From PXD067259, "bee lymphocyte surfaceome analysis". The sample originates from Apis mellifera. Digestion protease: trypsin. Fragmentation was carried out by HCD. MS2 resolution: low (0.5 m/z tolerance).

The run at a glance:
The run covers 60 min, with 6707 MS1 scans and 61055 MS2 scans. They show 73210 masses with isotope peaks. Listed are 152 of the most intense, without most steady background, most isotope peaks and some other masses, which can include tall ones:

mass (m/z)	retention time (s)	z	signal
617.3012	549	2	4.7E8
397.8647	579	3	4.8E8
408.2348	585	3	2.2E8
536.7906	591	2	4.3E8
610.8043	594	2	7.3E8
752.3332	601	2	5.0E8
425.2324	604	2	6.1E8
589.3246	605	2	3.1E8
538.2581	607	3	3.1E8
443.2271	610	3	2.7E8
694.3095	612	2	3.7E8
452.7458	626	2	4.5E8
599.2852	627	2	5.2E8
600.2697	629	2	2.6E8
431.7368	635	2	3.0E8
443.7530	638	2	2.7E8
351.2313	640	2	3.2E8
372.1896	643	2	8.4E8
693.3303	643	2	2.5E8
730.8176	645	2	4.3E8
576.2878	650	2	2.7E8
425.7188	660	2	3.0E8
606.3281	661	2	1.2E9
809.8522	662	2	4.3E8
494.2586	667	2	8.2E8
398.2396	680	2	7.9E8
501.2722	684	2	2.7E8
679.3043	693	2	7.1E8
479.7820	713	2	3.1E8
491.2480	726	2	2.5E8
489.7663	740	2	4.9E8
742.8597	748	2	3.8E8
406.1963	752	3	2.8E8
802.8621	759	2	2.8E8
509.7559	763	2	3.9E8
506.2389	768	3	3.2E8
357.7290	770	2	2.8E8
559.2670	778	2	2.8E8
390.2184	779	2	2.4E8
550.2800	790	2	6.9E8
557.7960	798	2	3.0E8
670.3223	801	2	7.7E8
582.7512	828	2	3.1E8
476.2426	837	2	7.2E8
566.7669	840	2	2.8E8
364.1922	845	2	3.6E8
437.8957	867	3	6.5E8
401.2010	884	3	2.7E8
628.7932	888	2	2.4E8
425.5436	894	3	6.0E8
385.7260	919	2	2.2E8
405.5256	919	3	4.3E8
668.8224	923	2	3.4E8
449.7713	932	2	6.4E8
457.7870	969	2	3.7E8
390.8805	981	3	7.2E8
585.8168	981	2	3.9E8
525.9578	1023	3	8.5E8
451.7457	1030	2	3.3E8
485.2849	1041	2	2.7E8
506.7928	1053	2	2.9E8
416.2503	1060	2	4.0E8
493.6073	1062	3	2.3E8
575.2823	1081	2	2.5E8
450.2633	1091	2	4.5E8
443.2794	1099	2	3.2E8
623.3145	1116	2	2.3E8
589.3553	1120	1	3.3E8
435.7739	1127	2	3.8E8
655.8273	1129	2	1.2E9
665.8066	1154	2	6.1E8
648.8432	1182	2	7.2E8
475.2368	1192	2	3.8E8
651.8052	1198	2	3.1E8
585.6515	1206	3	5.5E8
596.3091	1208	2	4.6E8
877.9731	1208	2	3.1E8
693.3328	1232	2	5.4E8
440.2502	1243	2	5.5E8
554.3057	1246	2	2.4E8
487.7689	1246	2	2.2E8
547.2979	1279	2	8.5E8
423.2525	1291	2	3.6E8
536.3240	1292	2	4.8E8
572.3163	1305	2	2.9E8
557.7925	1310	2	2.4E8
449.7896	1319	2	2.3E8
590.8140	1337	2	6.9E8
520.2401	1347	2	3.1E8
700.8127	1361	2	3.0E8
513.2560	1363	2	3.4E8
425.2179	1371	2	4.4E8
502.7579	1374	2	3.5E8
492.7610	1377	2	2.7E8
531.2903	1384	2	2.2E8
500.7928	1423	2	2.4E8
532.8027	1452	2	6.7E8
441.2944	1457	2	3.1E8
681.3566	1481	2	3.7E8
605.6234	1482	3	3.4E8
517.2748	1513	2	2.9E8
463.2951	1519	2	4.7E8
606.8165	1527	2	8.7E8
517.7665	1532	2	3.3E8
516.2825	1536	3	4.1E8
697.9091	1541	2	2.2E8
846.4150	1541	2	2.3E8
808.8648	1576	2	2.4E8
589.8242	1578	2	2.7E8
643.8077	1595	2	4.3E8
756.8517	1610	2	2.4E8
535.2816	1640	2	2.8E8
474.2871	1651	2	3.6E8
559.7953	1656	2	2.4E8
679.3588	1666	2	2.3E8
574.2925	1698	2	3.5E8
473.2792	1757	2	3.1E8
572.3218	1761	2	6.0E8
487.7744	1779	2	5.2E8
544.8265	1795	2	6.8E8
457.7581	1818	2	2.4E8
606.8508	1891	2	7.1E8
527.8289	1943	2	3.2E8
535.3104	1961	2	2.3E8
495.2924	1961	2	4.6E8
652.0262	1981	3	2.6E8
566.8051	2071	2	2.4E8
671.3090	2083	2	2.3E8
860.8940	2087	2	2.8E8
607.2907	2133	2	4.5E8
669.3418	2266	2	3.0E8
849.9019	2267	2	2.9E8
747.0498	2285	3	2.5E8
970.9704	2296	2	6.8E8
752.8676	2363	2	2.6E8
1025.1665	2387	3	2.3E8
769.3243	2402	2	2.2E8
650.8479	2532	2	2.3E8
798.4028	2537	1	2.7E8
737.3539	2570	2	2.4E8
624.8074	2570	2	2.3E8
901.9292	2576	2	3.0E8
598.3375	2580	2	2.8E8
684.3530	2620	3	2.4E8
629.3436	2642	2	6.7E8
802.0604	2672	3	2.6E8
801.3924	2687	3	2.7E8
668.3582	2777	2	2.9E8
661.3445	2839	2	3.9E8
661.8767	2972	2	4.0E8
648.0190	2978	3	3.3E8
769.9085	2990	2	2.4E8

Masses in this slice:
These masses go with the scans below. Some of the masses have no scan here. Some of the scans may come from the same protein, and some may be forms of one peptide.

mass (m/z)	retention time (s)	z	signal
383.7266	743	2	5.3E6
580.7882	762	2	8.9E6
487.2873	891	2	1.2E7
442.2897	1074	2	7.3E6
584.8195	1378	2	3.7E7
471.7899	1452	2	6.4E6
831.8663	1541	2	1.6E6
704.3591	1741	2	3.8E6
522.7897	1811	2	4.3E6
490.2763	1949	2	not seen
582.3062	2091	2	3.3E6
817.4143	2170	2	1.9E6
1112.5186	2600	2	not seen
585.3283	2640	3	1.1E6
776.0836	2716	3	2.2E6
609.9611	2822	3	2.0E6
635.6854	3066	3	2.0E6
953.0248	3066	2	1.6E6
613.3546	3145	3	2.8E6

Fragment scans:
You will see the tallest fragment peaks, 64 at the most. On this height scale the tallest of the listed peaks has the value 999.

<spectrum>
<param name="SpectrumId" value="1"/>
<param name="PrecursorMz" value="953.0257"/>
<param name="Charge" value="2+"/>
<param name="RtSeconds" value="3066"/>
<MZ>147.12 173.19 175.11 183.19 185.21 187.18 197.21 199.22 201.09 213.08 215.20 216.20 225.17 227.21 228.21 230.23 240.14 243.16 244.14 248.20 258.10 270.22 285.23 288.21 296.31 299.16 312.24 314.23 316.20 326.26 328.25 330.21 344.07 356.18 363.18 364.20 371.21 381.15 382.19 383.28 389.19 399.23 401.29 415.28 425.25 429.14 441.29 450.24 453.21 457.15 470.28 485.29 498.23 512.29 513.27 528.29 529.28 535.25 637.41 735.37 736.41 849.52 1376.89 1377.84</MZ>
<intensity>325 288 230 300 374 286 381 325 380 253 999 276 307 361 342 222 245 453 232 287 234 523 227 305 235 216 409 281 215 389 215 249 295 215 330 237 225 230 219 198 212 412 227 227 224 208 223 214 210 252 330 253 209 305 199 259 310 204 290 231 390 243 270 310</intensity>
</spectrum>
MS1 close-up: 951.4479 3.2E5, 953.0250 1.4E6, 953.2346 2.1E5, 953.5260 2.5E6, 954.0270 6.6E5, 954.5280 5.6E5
Peak identities:
147.12,y1+
215.20,a2+
225.17,b2-H2O+
230.23,y2-H2O+
243.16,b2+
248.20,y2+
312.24,b3-H2O+
330.21,b3+
389.19,a4+
399.23,b4-H2O+
512.29,b5-H2O+
535.25,y5+
735.37,y7+
Sequences that fit:
1. ELSSLAEDVIIVTSSLTK (prob. 0.90)
Source protein: Coatomer subunit gamma (412083, A0A7M7LQC5)

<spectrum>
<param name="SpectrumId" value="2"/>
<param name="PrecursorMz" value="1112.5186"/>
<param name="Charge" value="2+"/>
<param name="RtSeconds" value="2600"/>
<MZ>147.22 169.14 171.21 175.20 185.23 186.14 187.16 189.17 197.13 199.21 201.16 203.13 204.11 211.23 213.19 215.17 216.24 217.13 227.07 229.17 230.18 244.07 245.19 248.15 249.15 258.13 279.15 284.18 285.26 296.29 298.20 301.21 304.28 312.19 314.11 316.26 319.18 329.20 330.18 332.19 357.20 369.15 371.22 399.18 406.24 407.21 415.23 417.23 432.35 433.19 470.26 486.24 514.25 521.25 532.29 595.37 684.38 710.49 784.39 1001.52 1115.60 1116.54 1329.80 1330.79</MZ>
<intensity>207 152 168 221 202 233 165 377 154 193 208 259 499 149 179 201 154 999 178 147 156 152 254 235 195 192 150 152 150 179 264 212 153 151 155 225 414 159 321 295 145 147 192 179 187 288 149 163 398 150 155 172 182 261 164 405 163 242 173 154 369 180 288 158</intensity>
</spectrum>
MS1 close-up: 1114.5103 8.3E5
Peak identities:
147.22,y1+
189.17,a2+
199.21,b2-H2O+
217.13,b2+
230.18,y2-H2O+
248.15,y2+
301.21,y3-H2O+
312.19,b3-H2O+
319.18,y3+
330.18,b3+
399.18,b4-H2O+
417.23,b4+
432.35,y4+
433.19,y4+ isotope
514.25,b5-H2O+
532.29,b5+
595.37,y5+
710.49,y6+
1001.52,y8+
1115.60,y9+
1116.54,y9+ isotope
1329.80,y11+
1330.79,y11+ isotope
Sequences that fit:
1. SELSDESFTINYQDYIATK (prob. 0.99)
Source protein: Uncharacterized protein LOC724493 isoform X1 (724493, A0A7M7FXV7)

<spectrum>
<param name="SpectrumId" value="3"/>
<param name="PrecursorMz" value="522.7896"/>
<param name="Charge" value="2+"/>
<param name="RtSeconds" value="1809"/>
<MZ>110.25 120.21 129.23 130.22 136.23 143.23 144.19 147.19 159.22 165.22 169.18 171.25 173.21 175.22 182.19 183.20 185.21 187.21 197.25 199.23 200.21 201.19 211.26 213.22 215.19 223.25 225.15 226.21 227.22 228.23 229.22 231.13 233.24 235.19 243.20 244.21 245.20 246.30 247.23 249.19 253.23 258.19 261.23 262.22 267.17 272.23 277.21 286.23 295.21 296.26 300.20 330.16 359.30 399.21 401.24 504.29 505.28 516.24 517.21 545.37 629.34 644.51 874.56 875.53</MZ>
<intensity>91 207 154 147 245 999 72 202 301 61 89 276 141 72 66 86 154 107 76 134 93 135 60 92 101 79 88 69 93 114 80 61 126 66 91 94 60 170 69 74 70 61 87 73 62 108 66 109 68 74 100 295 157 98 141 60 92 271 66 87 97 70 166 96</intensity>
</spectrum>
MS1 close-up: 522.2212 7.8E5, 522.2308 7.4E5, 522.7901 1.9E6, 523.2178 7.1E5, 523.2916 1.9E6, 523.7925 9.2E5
Peak identities:
129.23,y1-H2O+
143.23,a2+
147.19,y1+
159.22,immonium W
171.25,b2+
228.23,y2-H2O+
246.30,y2+
258.19,a3+
286.23,b3+
359.30,y3+
401.24,b4+
545.37,y4+
644.51,y5+
874.56,y7+
875.53,y7+ isotope
Sequences that fit:
1. AVDDVWIVK (prob. 0.98)
Source protein: Uncharacterized protein LOC724493 isoform X1 (724493, A0A7M7FXV7)

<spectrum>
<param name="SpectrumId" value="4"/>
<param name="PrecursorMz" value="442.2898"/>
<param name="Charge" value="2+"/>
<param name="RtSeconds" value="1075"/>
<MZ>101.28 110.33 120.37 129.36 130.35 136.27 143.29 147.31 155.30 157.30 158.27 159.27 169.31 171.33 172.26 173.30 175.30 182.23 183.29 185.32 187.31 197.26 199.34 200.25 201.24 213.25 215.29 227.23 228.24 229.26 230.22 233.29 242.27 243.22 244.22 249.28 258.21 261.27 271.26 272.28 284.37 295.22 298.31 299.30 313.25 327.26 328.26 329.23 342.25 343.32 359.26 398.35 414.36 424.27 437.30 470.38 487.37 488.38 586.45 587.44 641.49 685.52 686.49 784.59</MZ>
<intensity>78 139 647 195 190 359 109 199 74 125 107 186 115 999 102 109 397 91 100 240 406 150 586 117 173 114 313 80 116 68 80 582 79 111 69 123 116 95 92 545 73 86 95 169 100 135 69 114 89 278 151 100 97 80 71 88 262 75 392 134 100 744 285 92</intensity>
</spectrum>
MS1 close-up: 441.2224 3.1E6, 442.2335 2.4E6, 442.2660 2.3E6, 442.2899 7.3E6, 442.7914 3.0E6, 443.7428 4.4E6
Peak identities:
171.33,a2+
175.30,y1+
199.34,b2+
271.26,y2-NH3+
298.31,b3+
342.25,y3-NH3+
343.32,y6++
359.26,y3+
470.38,y4-NH3+
487.37,y4+
488.38,y4+ isotope
586.45,y5+
587.44,y5+ isotope
685.52,y6+
686.49,y6+ isotope
784.59,y7+
Sequences that fit:
1. VVVVQAIR (prob. 0.99)
Source protein: Coatomer subunit gamma (412083, A0A7M7LQC5)

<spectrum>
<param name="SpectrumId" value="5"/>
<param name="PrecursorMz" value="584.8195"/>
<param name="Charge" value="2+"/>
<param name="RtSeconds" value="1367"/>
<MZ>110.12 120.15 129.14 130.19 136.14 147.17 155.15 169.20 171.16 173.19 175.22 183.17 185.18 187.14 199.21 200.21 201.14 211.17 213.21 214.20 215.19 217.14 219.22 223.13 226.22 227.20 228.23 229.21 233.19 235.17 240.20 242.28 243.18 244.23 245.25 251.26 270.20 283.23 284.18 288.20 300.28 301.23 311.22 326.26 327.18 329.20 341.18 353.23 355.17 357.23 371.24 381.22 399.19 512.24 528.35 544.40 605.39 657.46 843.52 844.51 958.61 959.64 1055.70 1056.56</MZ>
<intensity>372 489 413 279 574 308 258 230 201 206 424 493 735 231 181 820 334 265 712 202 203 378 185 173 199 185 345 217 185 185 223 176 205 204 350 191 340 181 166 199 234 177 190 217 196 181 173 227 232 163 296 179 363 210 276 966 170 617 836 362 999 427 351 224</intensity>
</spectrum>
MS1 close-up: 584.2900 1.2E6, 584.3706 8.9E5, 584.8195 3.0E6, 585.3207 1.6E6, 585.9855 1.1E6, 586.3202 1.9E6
Peak identities:
175.22,y1+
183.17,a2+
211.17,b2+
270.20,y2-H2O+
288.20,y2+
326.26,b3+
329.20,y6++
512.24,b5+
528.35,y10++
544.40,y5+
657.46,y6+
843.52,y8+
844.51,y8+ isotope
958.61,y9+
959.64,y9+ isotope
1055.70,y10+
1056.56,y10+ isotope
Sequences that fit:
1. IPDGELGAQLR (prob. 0.99)
Source protein: Eukaryotic translation initiation factor 5A (LOC552572, A0A7M7L1T2)

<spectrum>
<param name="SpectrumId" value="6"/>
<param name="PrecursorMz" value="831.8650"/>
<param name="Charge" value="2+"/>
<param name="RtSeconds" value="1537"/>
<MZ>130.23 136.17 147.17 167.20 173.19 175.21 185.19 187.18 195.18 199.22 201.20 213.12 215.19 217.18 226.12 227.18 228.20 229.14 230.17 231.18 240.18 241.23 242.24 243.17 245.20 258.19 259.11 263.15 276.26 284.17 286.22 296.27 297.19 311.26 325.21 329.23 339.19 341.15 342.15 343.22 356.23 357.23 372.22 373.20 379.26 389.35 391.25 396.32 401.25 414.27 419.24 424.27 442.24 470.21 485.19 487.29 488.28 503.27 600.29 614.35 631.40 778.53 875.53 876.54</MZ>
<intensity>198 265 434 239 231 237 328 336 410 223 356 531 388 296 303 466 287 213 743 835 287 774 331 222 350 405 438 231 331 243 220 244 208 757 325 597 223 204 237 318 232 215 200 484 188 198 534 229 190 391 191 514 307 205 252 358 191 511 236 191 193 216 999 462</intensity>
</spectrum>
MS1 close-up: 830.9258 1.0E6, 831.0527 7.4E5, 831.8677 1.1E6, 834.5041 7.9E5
Peak identities:
147.17,y1+
231.18,a2+
259.11,b2+
276.26,y2+
389.35,y3+
485.19,b4-H2O+
503.27,y4+ or b4+
614.35,y5-NH3+
631.40,y5+
778.53,y6+
875.53,y7+
876.54,y7+ isotope
Sequences that fit:
1. EEEDGGGNPFQNLEK (prob. 0.99)
Source protein: Coatomer subunit gamma (412083, A0A7M7LQC5)

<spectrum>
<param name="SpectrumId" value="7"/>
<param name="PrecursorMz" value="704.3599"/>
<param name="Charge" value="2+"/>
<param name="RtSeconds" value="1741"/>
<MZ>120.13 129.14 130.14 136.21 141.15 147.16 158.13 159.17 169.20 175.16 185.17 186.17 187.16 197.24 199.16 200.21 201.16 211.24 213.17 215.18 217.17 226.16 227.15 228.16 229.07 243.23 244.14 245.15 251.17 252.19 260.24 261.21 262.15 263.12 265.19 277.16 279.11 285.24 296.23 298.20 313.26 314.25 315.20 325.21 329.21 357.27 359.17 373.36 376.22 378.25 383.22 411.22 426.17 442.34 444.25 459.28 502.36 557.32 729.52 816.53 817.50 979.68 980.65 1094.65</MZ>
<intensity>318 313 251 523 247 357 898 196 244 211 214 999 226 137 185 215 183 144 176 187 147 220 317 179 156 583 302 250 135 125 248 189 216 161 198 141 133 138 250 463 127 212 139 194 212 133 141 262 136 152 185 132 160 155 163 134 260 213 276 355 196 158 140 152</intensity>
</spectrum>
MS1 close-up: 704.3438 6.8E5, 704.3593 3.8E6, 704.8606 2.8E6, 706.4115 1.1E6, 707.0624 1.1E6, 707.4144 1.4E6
Peak identities:
129.14,y1-H2O+
136.21,immonium Y
147.16,y1+
158.13,a2+
169.20,b2-NH3+
186.17,b2+
215.18,a3+
226.16,b3-NH3+
243.23,b3+
260.24,y2+
296.23,b4-H2O+
314.25,b4+
373.36,y3+
411.22,b5-H2O+
502.36,y4+
729.52,y7+
816.53,y8+
817.50,y8+ isotope
979.68,y9+
1094.65,y10+
Sequences that fit:
1. NAGADYSGGIELIK (prob. 0.99)
Source protein: Uncharacterized protein LOC724493 isoform X1 (724493, A0A7M7FXV7)

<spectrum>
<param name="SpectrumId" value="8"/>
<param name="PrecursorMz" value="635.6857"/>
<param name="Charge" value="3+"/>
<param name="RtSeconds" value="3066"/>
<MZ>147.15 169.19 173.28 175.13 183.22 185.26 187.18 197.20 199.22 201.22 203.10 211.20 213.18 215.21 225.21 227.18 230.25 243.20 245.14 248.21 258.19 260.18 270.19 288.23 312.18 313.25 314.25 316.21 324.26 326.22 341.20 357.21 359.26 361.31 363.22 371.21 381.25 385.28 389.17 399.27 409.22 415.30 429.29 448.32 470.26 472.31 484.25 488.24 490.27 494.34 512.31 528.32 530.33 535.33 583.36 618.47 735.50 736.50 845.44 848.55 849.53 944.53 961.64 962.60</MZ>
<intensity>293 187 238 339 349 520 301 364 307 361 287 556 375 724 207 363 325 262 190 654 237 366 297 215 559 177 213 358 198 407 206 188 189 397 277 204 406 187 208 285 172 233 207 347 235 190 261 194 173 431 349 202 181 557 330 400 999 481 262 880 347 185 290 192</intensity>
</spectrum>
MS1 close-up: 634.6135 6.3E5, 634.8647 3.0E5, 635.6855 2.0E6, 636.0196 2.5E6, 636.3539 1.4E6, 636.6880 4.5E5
Same neutral mass as scan 1, in a different charge state and at about the same time. Recurring here: scan 1's b2+, y1+, y2+, y5+ and y7+.
Peak identities:
147.15,y1+
215.21,a2+
225.21,b2-H2O+
243.20,b2+
248.21,y2+
312.18,b3-H2O+
361.31,y3+
399.27,b4-H2O+
448.32,y4+
512.31,b5-H2O+
530.33,b5+
535.33,y5+
583.36,b6-H2O+
735.50,y7+
736.50,y7+ isotope
845.44,b8+
848.55,y8+
849.53,y8+ isotope
944.53,b9+
961.64,y9+
962.60,y9+ isotope
Sequences that fit:
1. ELSSLAEDVIIVTSSLTK (prob. 0.99)
Source protein: Coatomer subunit gamma (412083, A0A7M7LQC5)

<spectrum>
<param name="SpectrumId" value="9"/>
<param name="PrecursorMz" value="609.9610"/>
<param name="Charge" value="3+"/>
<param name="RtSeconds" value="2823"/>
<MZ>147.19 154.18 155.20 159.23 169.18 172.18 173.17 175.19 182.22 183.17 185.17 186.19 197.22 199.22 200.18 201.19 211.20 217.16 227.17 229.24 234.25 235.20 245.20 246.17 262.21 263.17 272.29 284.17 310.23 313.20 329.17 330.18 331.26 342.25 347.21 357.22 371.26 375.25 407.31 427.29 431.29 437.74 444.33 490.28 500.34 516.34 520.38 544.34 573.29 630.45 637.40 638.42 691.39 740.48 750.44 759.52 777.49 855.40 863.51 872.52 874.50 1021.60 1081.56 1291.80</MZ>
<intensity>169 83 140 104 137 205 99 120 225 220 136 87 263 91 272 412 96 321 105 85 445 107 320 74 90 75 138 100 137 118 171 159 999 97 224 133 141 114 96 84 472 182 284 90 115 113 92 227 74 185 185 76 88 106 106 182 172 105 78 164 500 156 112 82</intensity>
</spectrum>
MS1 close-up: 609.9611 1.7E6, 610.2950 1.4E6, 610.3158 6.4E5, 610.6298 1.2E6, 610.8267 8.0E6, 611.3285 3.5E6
Peak identities:
175.19,y1+
234.25,a2+
245.20,b2-NH3+
262.21,b2+
272.29,y2+
371.26,y3+
500.34,y4+
637.40,y5+
638.42,y5+ isotope
750.44,y6+
863.51,y7+
Sequences that fit:
1. NFEMNAEELLHEVPR (prob. 0.90)
Source protein: CCA tRNA nucleotidyltransferase 1, mitochondrial (LOC413815, A0A7M7H5C7)

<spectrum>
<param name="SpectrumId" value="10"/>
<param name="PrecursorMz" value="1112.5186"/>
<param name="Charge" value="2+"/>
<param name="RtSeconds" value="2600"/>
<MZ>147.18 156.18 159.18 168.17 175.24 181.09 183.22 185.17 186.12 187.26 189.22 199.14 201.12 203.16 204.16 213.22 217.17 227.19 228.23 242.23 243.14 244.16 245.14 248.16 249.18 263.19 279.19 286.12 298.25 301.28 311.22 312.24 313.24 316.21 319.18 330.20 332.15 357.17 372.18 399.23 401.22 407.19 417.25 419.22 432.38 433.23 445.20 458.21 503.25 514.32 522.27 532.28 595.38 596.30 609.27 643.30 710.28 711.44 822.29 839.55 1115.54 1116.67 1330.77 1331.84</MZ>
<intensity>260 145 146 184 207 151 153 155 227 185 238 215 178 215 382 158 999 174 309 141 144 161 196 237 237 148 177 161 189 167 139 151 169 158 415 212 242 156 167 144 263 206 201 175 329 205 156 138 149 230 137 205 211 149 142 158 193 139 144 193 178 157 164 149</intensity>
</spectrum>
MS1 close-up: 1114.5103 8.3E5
The same precursor as scan 2 and at about the same time. Recurring here: that scan's b5+, y1+, y2+, y3+, y4+, y5+, y6+ and y9+.
Peak identities:
147.18,y1+
189.22,a2+
199.14,b2-H2O+
217.17,b2+
248.16,y2+
312.24,b3-H2O+
319.18,y3+
330.20,b3+
399.23,b4-H2O+
417.25,b4+
432.38,y4+
514.32,b5-H2O+
532.28,b5+
595.38,y5+
643.30,b6-H2O+
710.28,y6+
1115.54,y9+
1116.67,y9+ isotope
Sequences that fit:
1. SELSDESFTINYQDYIATK (prob. 0.99)
Source protein: Uncharacterized protein LOC724493 isoform X1 (724493, A0A7M7FXV7)

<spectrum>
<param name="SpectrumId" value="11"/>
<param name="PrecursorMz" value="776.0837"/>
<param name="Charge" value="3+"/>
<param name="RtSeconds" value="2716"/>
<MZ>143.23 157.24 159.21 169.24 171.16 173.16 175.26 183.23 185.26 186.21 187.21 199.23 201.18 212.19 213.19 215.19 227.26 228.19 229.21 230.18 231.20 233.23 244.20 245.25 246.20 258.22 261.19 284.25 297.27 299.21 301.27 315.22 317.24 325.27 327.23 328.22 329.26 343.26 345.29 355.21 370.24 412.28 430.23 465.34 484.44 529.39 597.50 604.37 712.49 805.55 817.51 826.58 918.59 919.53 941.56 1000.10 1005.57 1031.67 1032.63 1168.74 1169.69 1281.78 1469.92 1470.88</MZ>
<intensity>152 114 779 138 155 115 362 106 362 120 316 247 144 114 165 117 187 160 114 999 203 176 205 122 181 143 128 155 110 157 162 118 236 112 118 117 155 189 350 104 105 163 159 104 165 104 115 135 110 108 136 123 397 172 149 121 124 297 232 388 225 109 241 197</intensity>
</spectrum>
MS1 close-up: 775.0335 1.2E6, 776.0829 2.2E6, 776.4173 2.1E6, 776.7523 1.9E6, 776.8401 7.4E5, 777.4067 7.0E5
Peak identities:
157.24,y1-H2O+
159.21,b2+
175.26,y1+
212.19,b3-H2O+
230.18,b3+
246.20,y2+
301.27,a4+
329.26,b4+
345.29,y3+
604.37,y6+
817.51,y8+
918.59,y9+
919.53,y9+ isotope
1031.67,y10+
1032.63,y10+ isotope
1168.74,y11+
1169.69,y11+ isotope
1281.78,y12+
1469.92,y14+
1470.88,y14+ isotope
Sequences that fit:
1. SAAVSSAALVSTLHLTNVSGDVAR (prob. 0.99)
Source protein: Coatomer subunit gamma (412083, A0A7M7LQC5)

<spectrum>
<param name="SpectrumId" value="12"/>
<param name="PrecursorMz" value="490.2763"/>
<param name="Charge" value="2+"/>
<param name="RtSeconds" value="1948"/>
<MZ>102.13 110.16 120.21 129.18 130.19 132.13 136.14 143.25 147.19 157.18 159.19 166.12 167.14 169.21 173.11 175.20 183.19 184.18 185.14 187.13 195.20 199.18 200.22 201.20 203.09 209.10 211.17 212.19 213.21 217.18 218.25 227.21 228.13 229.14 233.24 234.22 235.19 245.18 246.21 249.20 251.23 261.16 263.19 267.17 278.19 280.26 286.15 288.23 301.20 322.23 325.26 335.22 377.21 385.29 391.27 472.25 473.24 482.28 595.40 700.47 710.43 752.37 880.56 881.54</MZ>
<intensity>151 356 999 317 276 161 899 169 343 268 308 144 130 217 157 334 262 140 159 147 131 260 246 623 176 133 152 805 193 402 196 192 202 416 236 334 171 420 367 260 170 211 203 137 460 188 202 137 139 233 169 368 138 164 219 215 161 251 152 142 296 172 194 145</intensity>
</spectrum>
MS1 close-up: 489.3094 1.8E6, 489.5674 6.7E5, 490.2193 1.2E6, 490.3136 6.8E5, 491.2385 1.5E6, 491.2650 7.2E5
Peak identities:
120.21,immonium F
129.18,a2+
147.19,y1+
157.18,b2+
217.18,y2-NH3+
234.22,y2+
335.22,y3+
385.29,b4+
482.28,y4+
595.40,y5+
710.43,y6+
880.56,y8+
Sequences that fit:
1. VGIDIFTSK (prob. 0.99)
Source protein: Eukaryotic translation initiation factor 5A (LOC552572, A0A7M7L1T2)

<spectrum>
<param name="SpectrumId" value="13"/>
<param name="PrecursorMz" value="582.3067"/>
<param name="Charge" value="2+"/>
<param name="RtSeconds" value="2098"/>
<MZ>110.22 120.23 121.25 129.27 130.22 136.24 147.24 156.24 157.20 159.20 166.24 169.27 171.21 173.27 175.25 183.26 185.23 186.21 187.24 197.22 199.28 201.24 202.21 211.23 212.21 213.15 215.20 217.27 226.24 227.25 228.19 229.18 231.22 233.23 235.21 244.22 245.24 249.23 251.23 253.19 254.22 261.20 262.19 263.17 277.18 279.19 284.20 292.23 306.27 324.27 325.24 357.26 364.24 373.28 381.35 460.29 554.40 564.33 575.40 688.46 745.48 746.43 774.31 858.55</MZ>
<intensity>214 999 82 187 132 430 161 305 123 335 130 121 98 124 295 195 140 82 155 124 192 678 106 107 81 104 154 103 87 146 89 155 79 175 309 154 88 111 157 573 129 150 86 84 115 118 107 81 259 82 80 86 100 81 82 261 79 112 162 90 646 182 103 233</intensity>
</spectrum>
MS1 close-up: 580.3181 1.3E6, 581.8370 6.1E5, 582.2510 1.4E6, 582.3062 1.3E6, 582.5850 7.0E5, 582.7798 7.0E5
Peak identities:
120.23,immonium F
159.20,b2+
175.25,y1+
306.27,b3+
373.28,y7++
460.29,y4+
575.40,y5+
688.46,y6+
745.48,y7+
746.43,y7+ isotope
858.55,y8+
Sequences that fit:
1. TGFLGLDAVDR (prob. 0.99)
Source protein: Coatomer subunit gamma (412083, A0A7M7LQC5)

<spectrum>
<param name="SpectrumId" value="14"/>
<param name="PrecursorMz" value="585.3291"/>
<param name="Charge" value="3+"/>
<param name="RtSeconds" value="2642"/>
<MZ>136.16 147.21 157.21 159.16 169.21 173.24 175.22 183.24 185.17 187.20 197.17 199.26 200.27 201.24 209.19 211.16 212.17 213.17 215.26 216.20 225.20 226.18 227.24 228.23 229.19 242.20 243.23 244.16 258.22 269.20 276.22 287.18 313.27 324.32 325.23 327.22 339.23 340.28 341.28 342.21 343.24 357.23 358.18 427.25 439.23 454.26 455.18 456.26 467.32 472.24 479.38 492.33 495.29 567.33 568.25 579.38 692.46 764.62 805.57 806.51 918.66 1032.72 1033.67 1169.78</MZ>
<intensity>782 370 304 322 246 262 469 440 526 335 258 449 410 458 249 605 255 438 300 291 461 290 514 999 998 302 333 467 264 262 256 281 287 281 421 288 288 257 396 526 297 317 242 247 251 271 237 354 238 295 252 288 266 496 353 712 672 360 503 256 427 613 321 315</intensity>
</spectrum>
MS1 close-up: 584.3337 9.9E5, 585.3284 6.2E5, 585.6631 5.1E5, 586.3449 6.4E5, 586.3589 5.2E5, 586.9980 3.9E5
Peak identities:
157.21,y1-H2O+
175.22,y1+
211.16,b2-NH3+
228.23,b2+
287.18,a3+
492.33,y4+
567.33,b7-H2O+
579.38,y5+
692.46,y6+
805.57,y7+
806.51,y7+ isotope
918.66,y8+
1032.72,y9+
1033.67,y9+ isotope
1169.78,y10+
Sequences that fit:
1. VQSGAAAHNLLLSGIFR (prob. 0.99)
Source protein: Coatomer subunit gamma (412083, A0A7M7LQC5)

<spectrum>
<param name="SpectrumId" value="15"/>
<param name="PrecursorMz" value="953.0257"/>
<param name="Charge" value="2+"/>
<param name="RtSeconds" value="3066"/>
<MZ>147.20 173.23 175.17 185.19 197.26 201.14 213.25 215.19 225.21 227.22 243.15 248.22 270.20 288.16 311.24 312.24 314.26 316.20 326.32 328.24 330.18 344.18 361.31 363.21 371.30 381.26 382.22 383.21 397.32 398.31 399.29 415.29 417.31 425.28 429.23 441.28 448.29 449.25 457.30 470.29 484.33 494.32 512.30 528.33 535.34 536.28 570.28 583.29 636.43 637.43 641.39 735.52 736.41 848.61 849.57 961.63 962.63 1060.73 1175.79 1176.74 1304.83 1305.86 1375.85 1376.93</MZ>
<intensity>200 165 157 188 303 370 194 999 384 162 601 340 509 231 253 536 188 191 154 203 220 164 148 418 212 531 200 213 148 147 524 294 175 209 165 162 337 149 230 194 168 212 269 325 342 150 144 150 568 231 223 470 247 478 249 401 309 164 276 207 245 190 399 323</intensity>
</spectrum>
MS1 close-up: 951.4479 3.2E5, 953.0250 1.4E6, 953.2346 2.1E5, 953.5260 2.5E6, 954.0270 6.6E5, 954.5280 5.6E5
The same precursor as scan 1 and at about the same time. The peaks in common include that scan's b2+, b3+, y1+, y2+, y5+ and y7+.
Peak identities:
147.20,y1+
215.19,a2+
225.21,b2-H2O+
243.15,b2+
248.22,y2+
312.24,b3-H2O+
330.18,b3+
344.18,y3-NH3+
361.31,y3+
399.29,b4-H2O+
417.31,b4+
448.29,y4+
512.30,b5-H2O+
535.34,y5+
536.28,y5+ isotope
583.29,b6-H2O+
636.43,y6+
637.43,y6+ isotope
735.52,y7+
736.41,y7+ isotope
848.61,y8+
849.57,y8+ isotope
961.63,y9+
962.63,y9+ isotope
1060.73,y10+
1175.79,y11+
1176.74,y11+ isotope
1304.83,y12+
1305.86,y12+ isotope
1375.85,y13+
1376.93,y13+ isotope
Sequences that fit:
1. ELSSLAEDVIIVTSSLTK (prob. 0.99)
Source protein: Coatomer subunit gamma (412083, A0A7M7LQC5)

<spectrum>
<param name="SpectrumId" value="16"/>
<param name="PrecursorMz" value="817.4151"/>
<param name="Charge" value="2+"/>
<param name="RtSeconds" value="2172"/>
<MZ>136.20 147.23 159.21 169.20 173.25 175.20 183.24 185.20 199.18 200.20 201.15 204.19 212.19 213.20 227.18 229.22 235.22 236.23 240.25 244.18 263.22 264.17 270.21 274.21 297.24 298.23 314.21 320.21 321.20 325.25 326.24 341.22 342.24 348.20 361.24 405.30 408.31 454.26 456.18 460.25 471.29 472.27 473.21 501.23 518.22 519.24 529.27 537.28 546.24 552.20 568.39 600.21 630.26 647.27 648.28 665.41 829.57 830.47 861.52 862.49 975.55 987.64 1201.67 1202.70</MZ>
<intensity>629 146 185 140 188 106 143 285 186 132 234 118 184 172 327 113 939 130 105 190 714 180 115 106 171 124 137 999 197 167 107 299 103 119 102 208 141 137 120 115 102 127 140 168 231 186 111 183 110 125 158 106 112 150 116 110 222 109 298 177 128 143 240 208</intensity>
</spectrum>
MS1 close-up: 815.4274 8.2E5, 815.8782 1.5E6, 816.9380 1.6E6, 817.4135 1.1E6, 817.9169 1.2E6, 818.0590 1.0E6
Peak identities:
147.23,y1+
235.22,a2+
263.22,b2+
320.21,b3+
405.30,a4+
408.31,y3+
537.28,y4+
861.52,y7+
862.49,y7+ isotope
975.55,y8+
1201.67,y10+
1202.70,y10+ isotope
Sequences that fit:
1. YVGLPENPNIENFK (prob. 0.90)
Source protein: CCA tRNA nucleotidyltransferase 1, mitochondrial (LOC413815, A0A7M7H5C7)

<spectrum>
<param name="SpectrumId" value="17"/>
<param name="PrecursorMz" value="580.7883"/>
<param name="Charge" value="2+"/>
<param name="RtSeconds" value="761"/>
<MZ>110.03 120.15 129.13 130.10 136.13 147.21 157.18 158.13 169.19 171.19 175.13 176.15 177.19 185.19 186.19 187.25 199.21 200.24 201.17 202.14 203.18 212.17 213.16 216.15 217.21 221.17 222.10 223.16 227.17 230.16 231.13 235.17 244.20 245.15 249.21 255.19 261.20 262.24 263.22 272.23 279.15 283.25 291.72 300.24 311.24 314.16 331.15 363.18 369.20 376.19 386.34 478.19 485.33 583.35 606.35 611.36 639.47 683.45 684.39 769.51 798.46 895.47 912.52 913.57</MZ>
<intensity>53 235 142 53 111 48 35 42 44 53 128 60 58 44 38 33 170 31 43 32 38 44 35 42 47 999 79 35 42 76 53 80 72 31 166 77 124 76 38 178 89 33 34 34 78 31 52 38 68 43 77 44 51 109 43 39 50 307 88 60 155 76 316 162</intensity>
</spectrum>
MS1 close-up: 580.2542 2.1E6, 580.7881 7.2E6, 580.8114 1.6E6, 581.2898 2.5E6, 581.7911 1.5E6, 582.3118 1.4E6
Peak identities:
120.15,immonium F
157.18,y1-H2O+
158.13,y1-NH3+
175.13,y1+
221.17,a2+
249.21,b2+
255.19,y2-NH3+
272.23,y2+
291.72,y5++
363.18,b3+
386.34,y3+
478.19,b4+
485.33,y4+
683.45,y6+
684.39,y6+ isotope
798.46,y7+
895.47,y8-NH3+
912.52,y8+
913.57,y8+ isotope
Sequences that fit:
1. TFNDTPVNPR (prob. 0.99)
Source protein: Coatomer subunit gamma (412083, A0A7M7LQC5)

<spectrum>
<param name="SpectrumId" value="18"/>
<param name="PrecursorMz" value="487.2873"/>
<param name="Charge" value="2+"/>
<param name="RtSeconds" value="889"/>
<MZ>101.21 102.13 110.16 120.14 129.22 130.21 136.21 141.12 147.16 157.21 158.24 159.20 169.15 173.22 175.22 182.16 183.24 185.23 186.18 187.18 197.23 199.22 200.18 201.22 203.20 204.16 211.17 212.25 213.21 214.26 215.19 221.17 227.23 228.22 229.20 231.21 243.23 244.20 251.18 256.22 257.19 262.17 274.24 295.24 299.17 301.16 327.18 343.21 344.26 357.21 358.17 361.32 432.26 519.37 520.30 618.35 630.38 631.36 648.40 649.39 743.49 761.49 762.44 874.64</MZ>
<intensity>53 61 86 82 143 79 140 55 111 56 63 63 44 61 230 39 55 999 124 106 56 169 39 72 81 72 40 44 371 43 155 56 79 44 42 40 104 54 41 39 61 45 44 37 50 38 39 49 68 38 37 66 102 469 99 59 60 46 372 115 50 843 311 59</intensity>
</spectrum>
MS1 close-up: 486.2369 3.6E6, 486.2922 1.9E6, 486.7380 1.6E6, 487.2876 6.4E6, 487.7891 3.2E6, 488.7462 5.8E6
Peak identities:
157.21,y1-H2O+
158.24,y1-NH3+
175.22,y1+
185.23,a2+
213.21,b2+
256.22,y2-H2O+
257.19,y2-NH3+
274.24,y2+
343.21,y3-H2O+
344.26,y3-NH3+
361.32,y3+
432.26,y4+
519.37,y5+
520.30,y5+ isotope
630.38,y6-H2O+
648.40,y6+
649.39,y6+ isotope
743.49,y7-H2O+
761.49,y7+
762.44,y7+ isotope
874.64,y8+
Sequences that fit:
1. VILESASVR (prob. 0.99)
Source protein: Coatomer subunit gamma (412083, A0A7M7LQC5)

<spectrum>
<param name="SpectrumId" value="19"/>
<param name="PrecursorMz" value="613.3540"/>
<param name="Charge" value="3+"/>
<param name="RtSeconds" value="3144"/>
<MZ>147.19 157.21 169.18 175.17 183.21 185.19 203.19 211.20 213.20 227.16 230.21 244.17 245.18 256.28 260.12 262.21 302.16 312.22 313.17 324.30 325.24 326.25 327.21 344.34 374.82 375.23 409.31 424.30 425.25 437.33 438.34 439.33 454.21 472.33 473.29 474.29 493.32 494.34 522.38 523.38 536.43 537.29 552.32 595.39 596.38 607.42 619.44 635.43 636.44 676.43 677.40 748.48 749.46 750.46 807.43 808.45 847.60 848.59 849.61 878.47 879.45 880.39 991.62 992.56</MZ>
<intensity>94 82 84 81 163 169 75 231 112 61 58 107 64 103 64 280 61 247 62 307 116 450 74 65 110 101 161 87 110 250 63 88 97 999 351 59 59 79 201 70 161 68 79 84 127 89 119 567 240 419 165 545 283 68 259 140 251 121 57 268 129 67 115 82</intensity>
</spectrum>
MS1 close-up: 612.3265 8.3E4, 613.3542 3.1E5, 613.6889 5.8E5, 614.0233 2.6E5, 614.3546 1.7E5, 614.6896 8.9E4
Peak identities: -
Sequences that fit: no peptide assigned

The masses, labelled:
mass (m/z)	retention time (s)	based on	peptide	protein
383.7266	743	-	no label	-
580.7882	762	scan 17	TFNDTPVNPR	Coatomer subunit gamma (A0A7M7LQC5)
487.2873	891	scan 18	VILESASVR	Coatomer subunit gamma (A0A7M7LQC5)
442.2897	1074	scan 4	VVVVQAIR	Coatomer subunit gamma (A0A7M7LQC5)
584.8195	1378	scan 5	IPDGELGAQLR	Eukaryotic translation initiation factor 5A (A0A7M7L1T2)
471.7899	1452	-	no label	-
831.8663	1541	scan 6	EEEDGGGNPFQNLEK	Coatomer subunit gamma (A0A7M7LQC5)
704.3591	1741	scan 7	NAGADYSGGIELIK	Uncharacterized protein LOC724493 isoform X1 (A0A7M7FXV7)
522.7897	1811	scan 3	AVDDVWIVK	Uncharacterized protein LOC724493 isoform X1 (A0A7M7FXV7)
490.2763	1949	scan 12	VGIDIFTSK	Eukaryotic translation initiation factor 5A (A0A7M7L1T2)
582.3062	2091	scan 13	TGFLGLDAVDR	Coatomer subunit gamma (A0A7M7LQC5)
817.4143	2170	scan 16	YVGLPENPNIENFK	CCA tRNA nucleotidyltransferase 1, mitochondrial (A0A7M7H5C7)
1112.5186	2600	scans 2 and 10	SELSDESFTINYQDYIATK	Uncharacterized protein LOC724493 isoform X1 (A0A7M7FXV7)
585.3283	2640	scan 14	VQSGAAAHNLLLSGIFR	Coatomer subunit gamma (A0A7M7LQC5)
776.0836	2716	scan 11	SAAVSSAALVSTLHLTNVSGDVAR	Coatomer subunit gamma (A0A7M7LQC5)
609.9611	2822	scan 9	NFEMNAEELLHEVPR	CCA tRNA nucleotidyltransferase 1, mitochondrial (A0A7M7H5C7)
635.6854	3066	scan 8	ELSSLAEDVIIVTSSLTK	Coatomer subunit gamma (A0A7M7LQC5)
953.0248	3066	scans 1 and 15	ELSSLAEDVIIVTSSLTK	Coatomer subunit gamma (A0A7M7LQC5)
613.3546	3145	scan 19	no label	-

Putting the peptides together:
- Scans 1, 4, 6, 8, 11, 13, 14, 15, 17 and 18: 8 peptides of Coatomer subunit gamma (412083, A0A7M7LQC5). These scans cover residues 10-24, 33-42, 94-111, 152-175, 375-382, 478-486, 806-816 and 820-836 of its 876 residues.
- Scans 2, 3, 7 and 10: 3 peptides of Uncharacterized protein LOC724493 isoform X1 (724493, A0A7M7FXV7). These scans cover residues 89-97, 182-195 and 314-332 of its 351 residues.
- Scans 5 and 12: 2 peptides of Eukaryotic translation initiation factor 5A (LOC552572, A0A7M7L1T2). These scans cover residues 61-69 and 117-127 of its 160 residues.
- Scans 9 and 16: 2 peptides of CCA tRNA nucleotidyltransferase 1, mitochondrial (LOC413815, A0A7M7H5C7). These scans cover residues 280-293 and 432-446 of its 464 residues.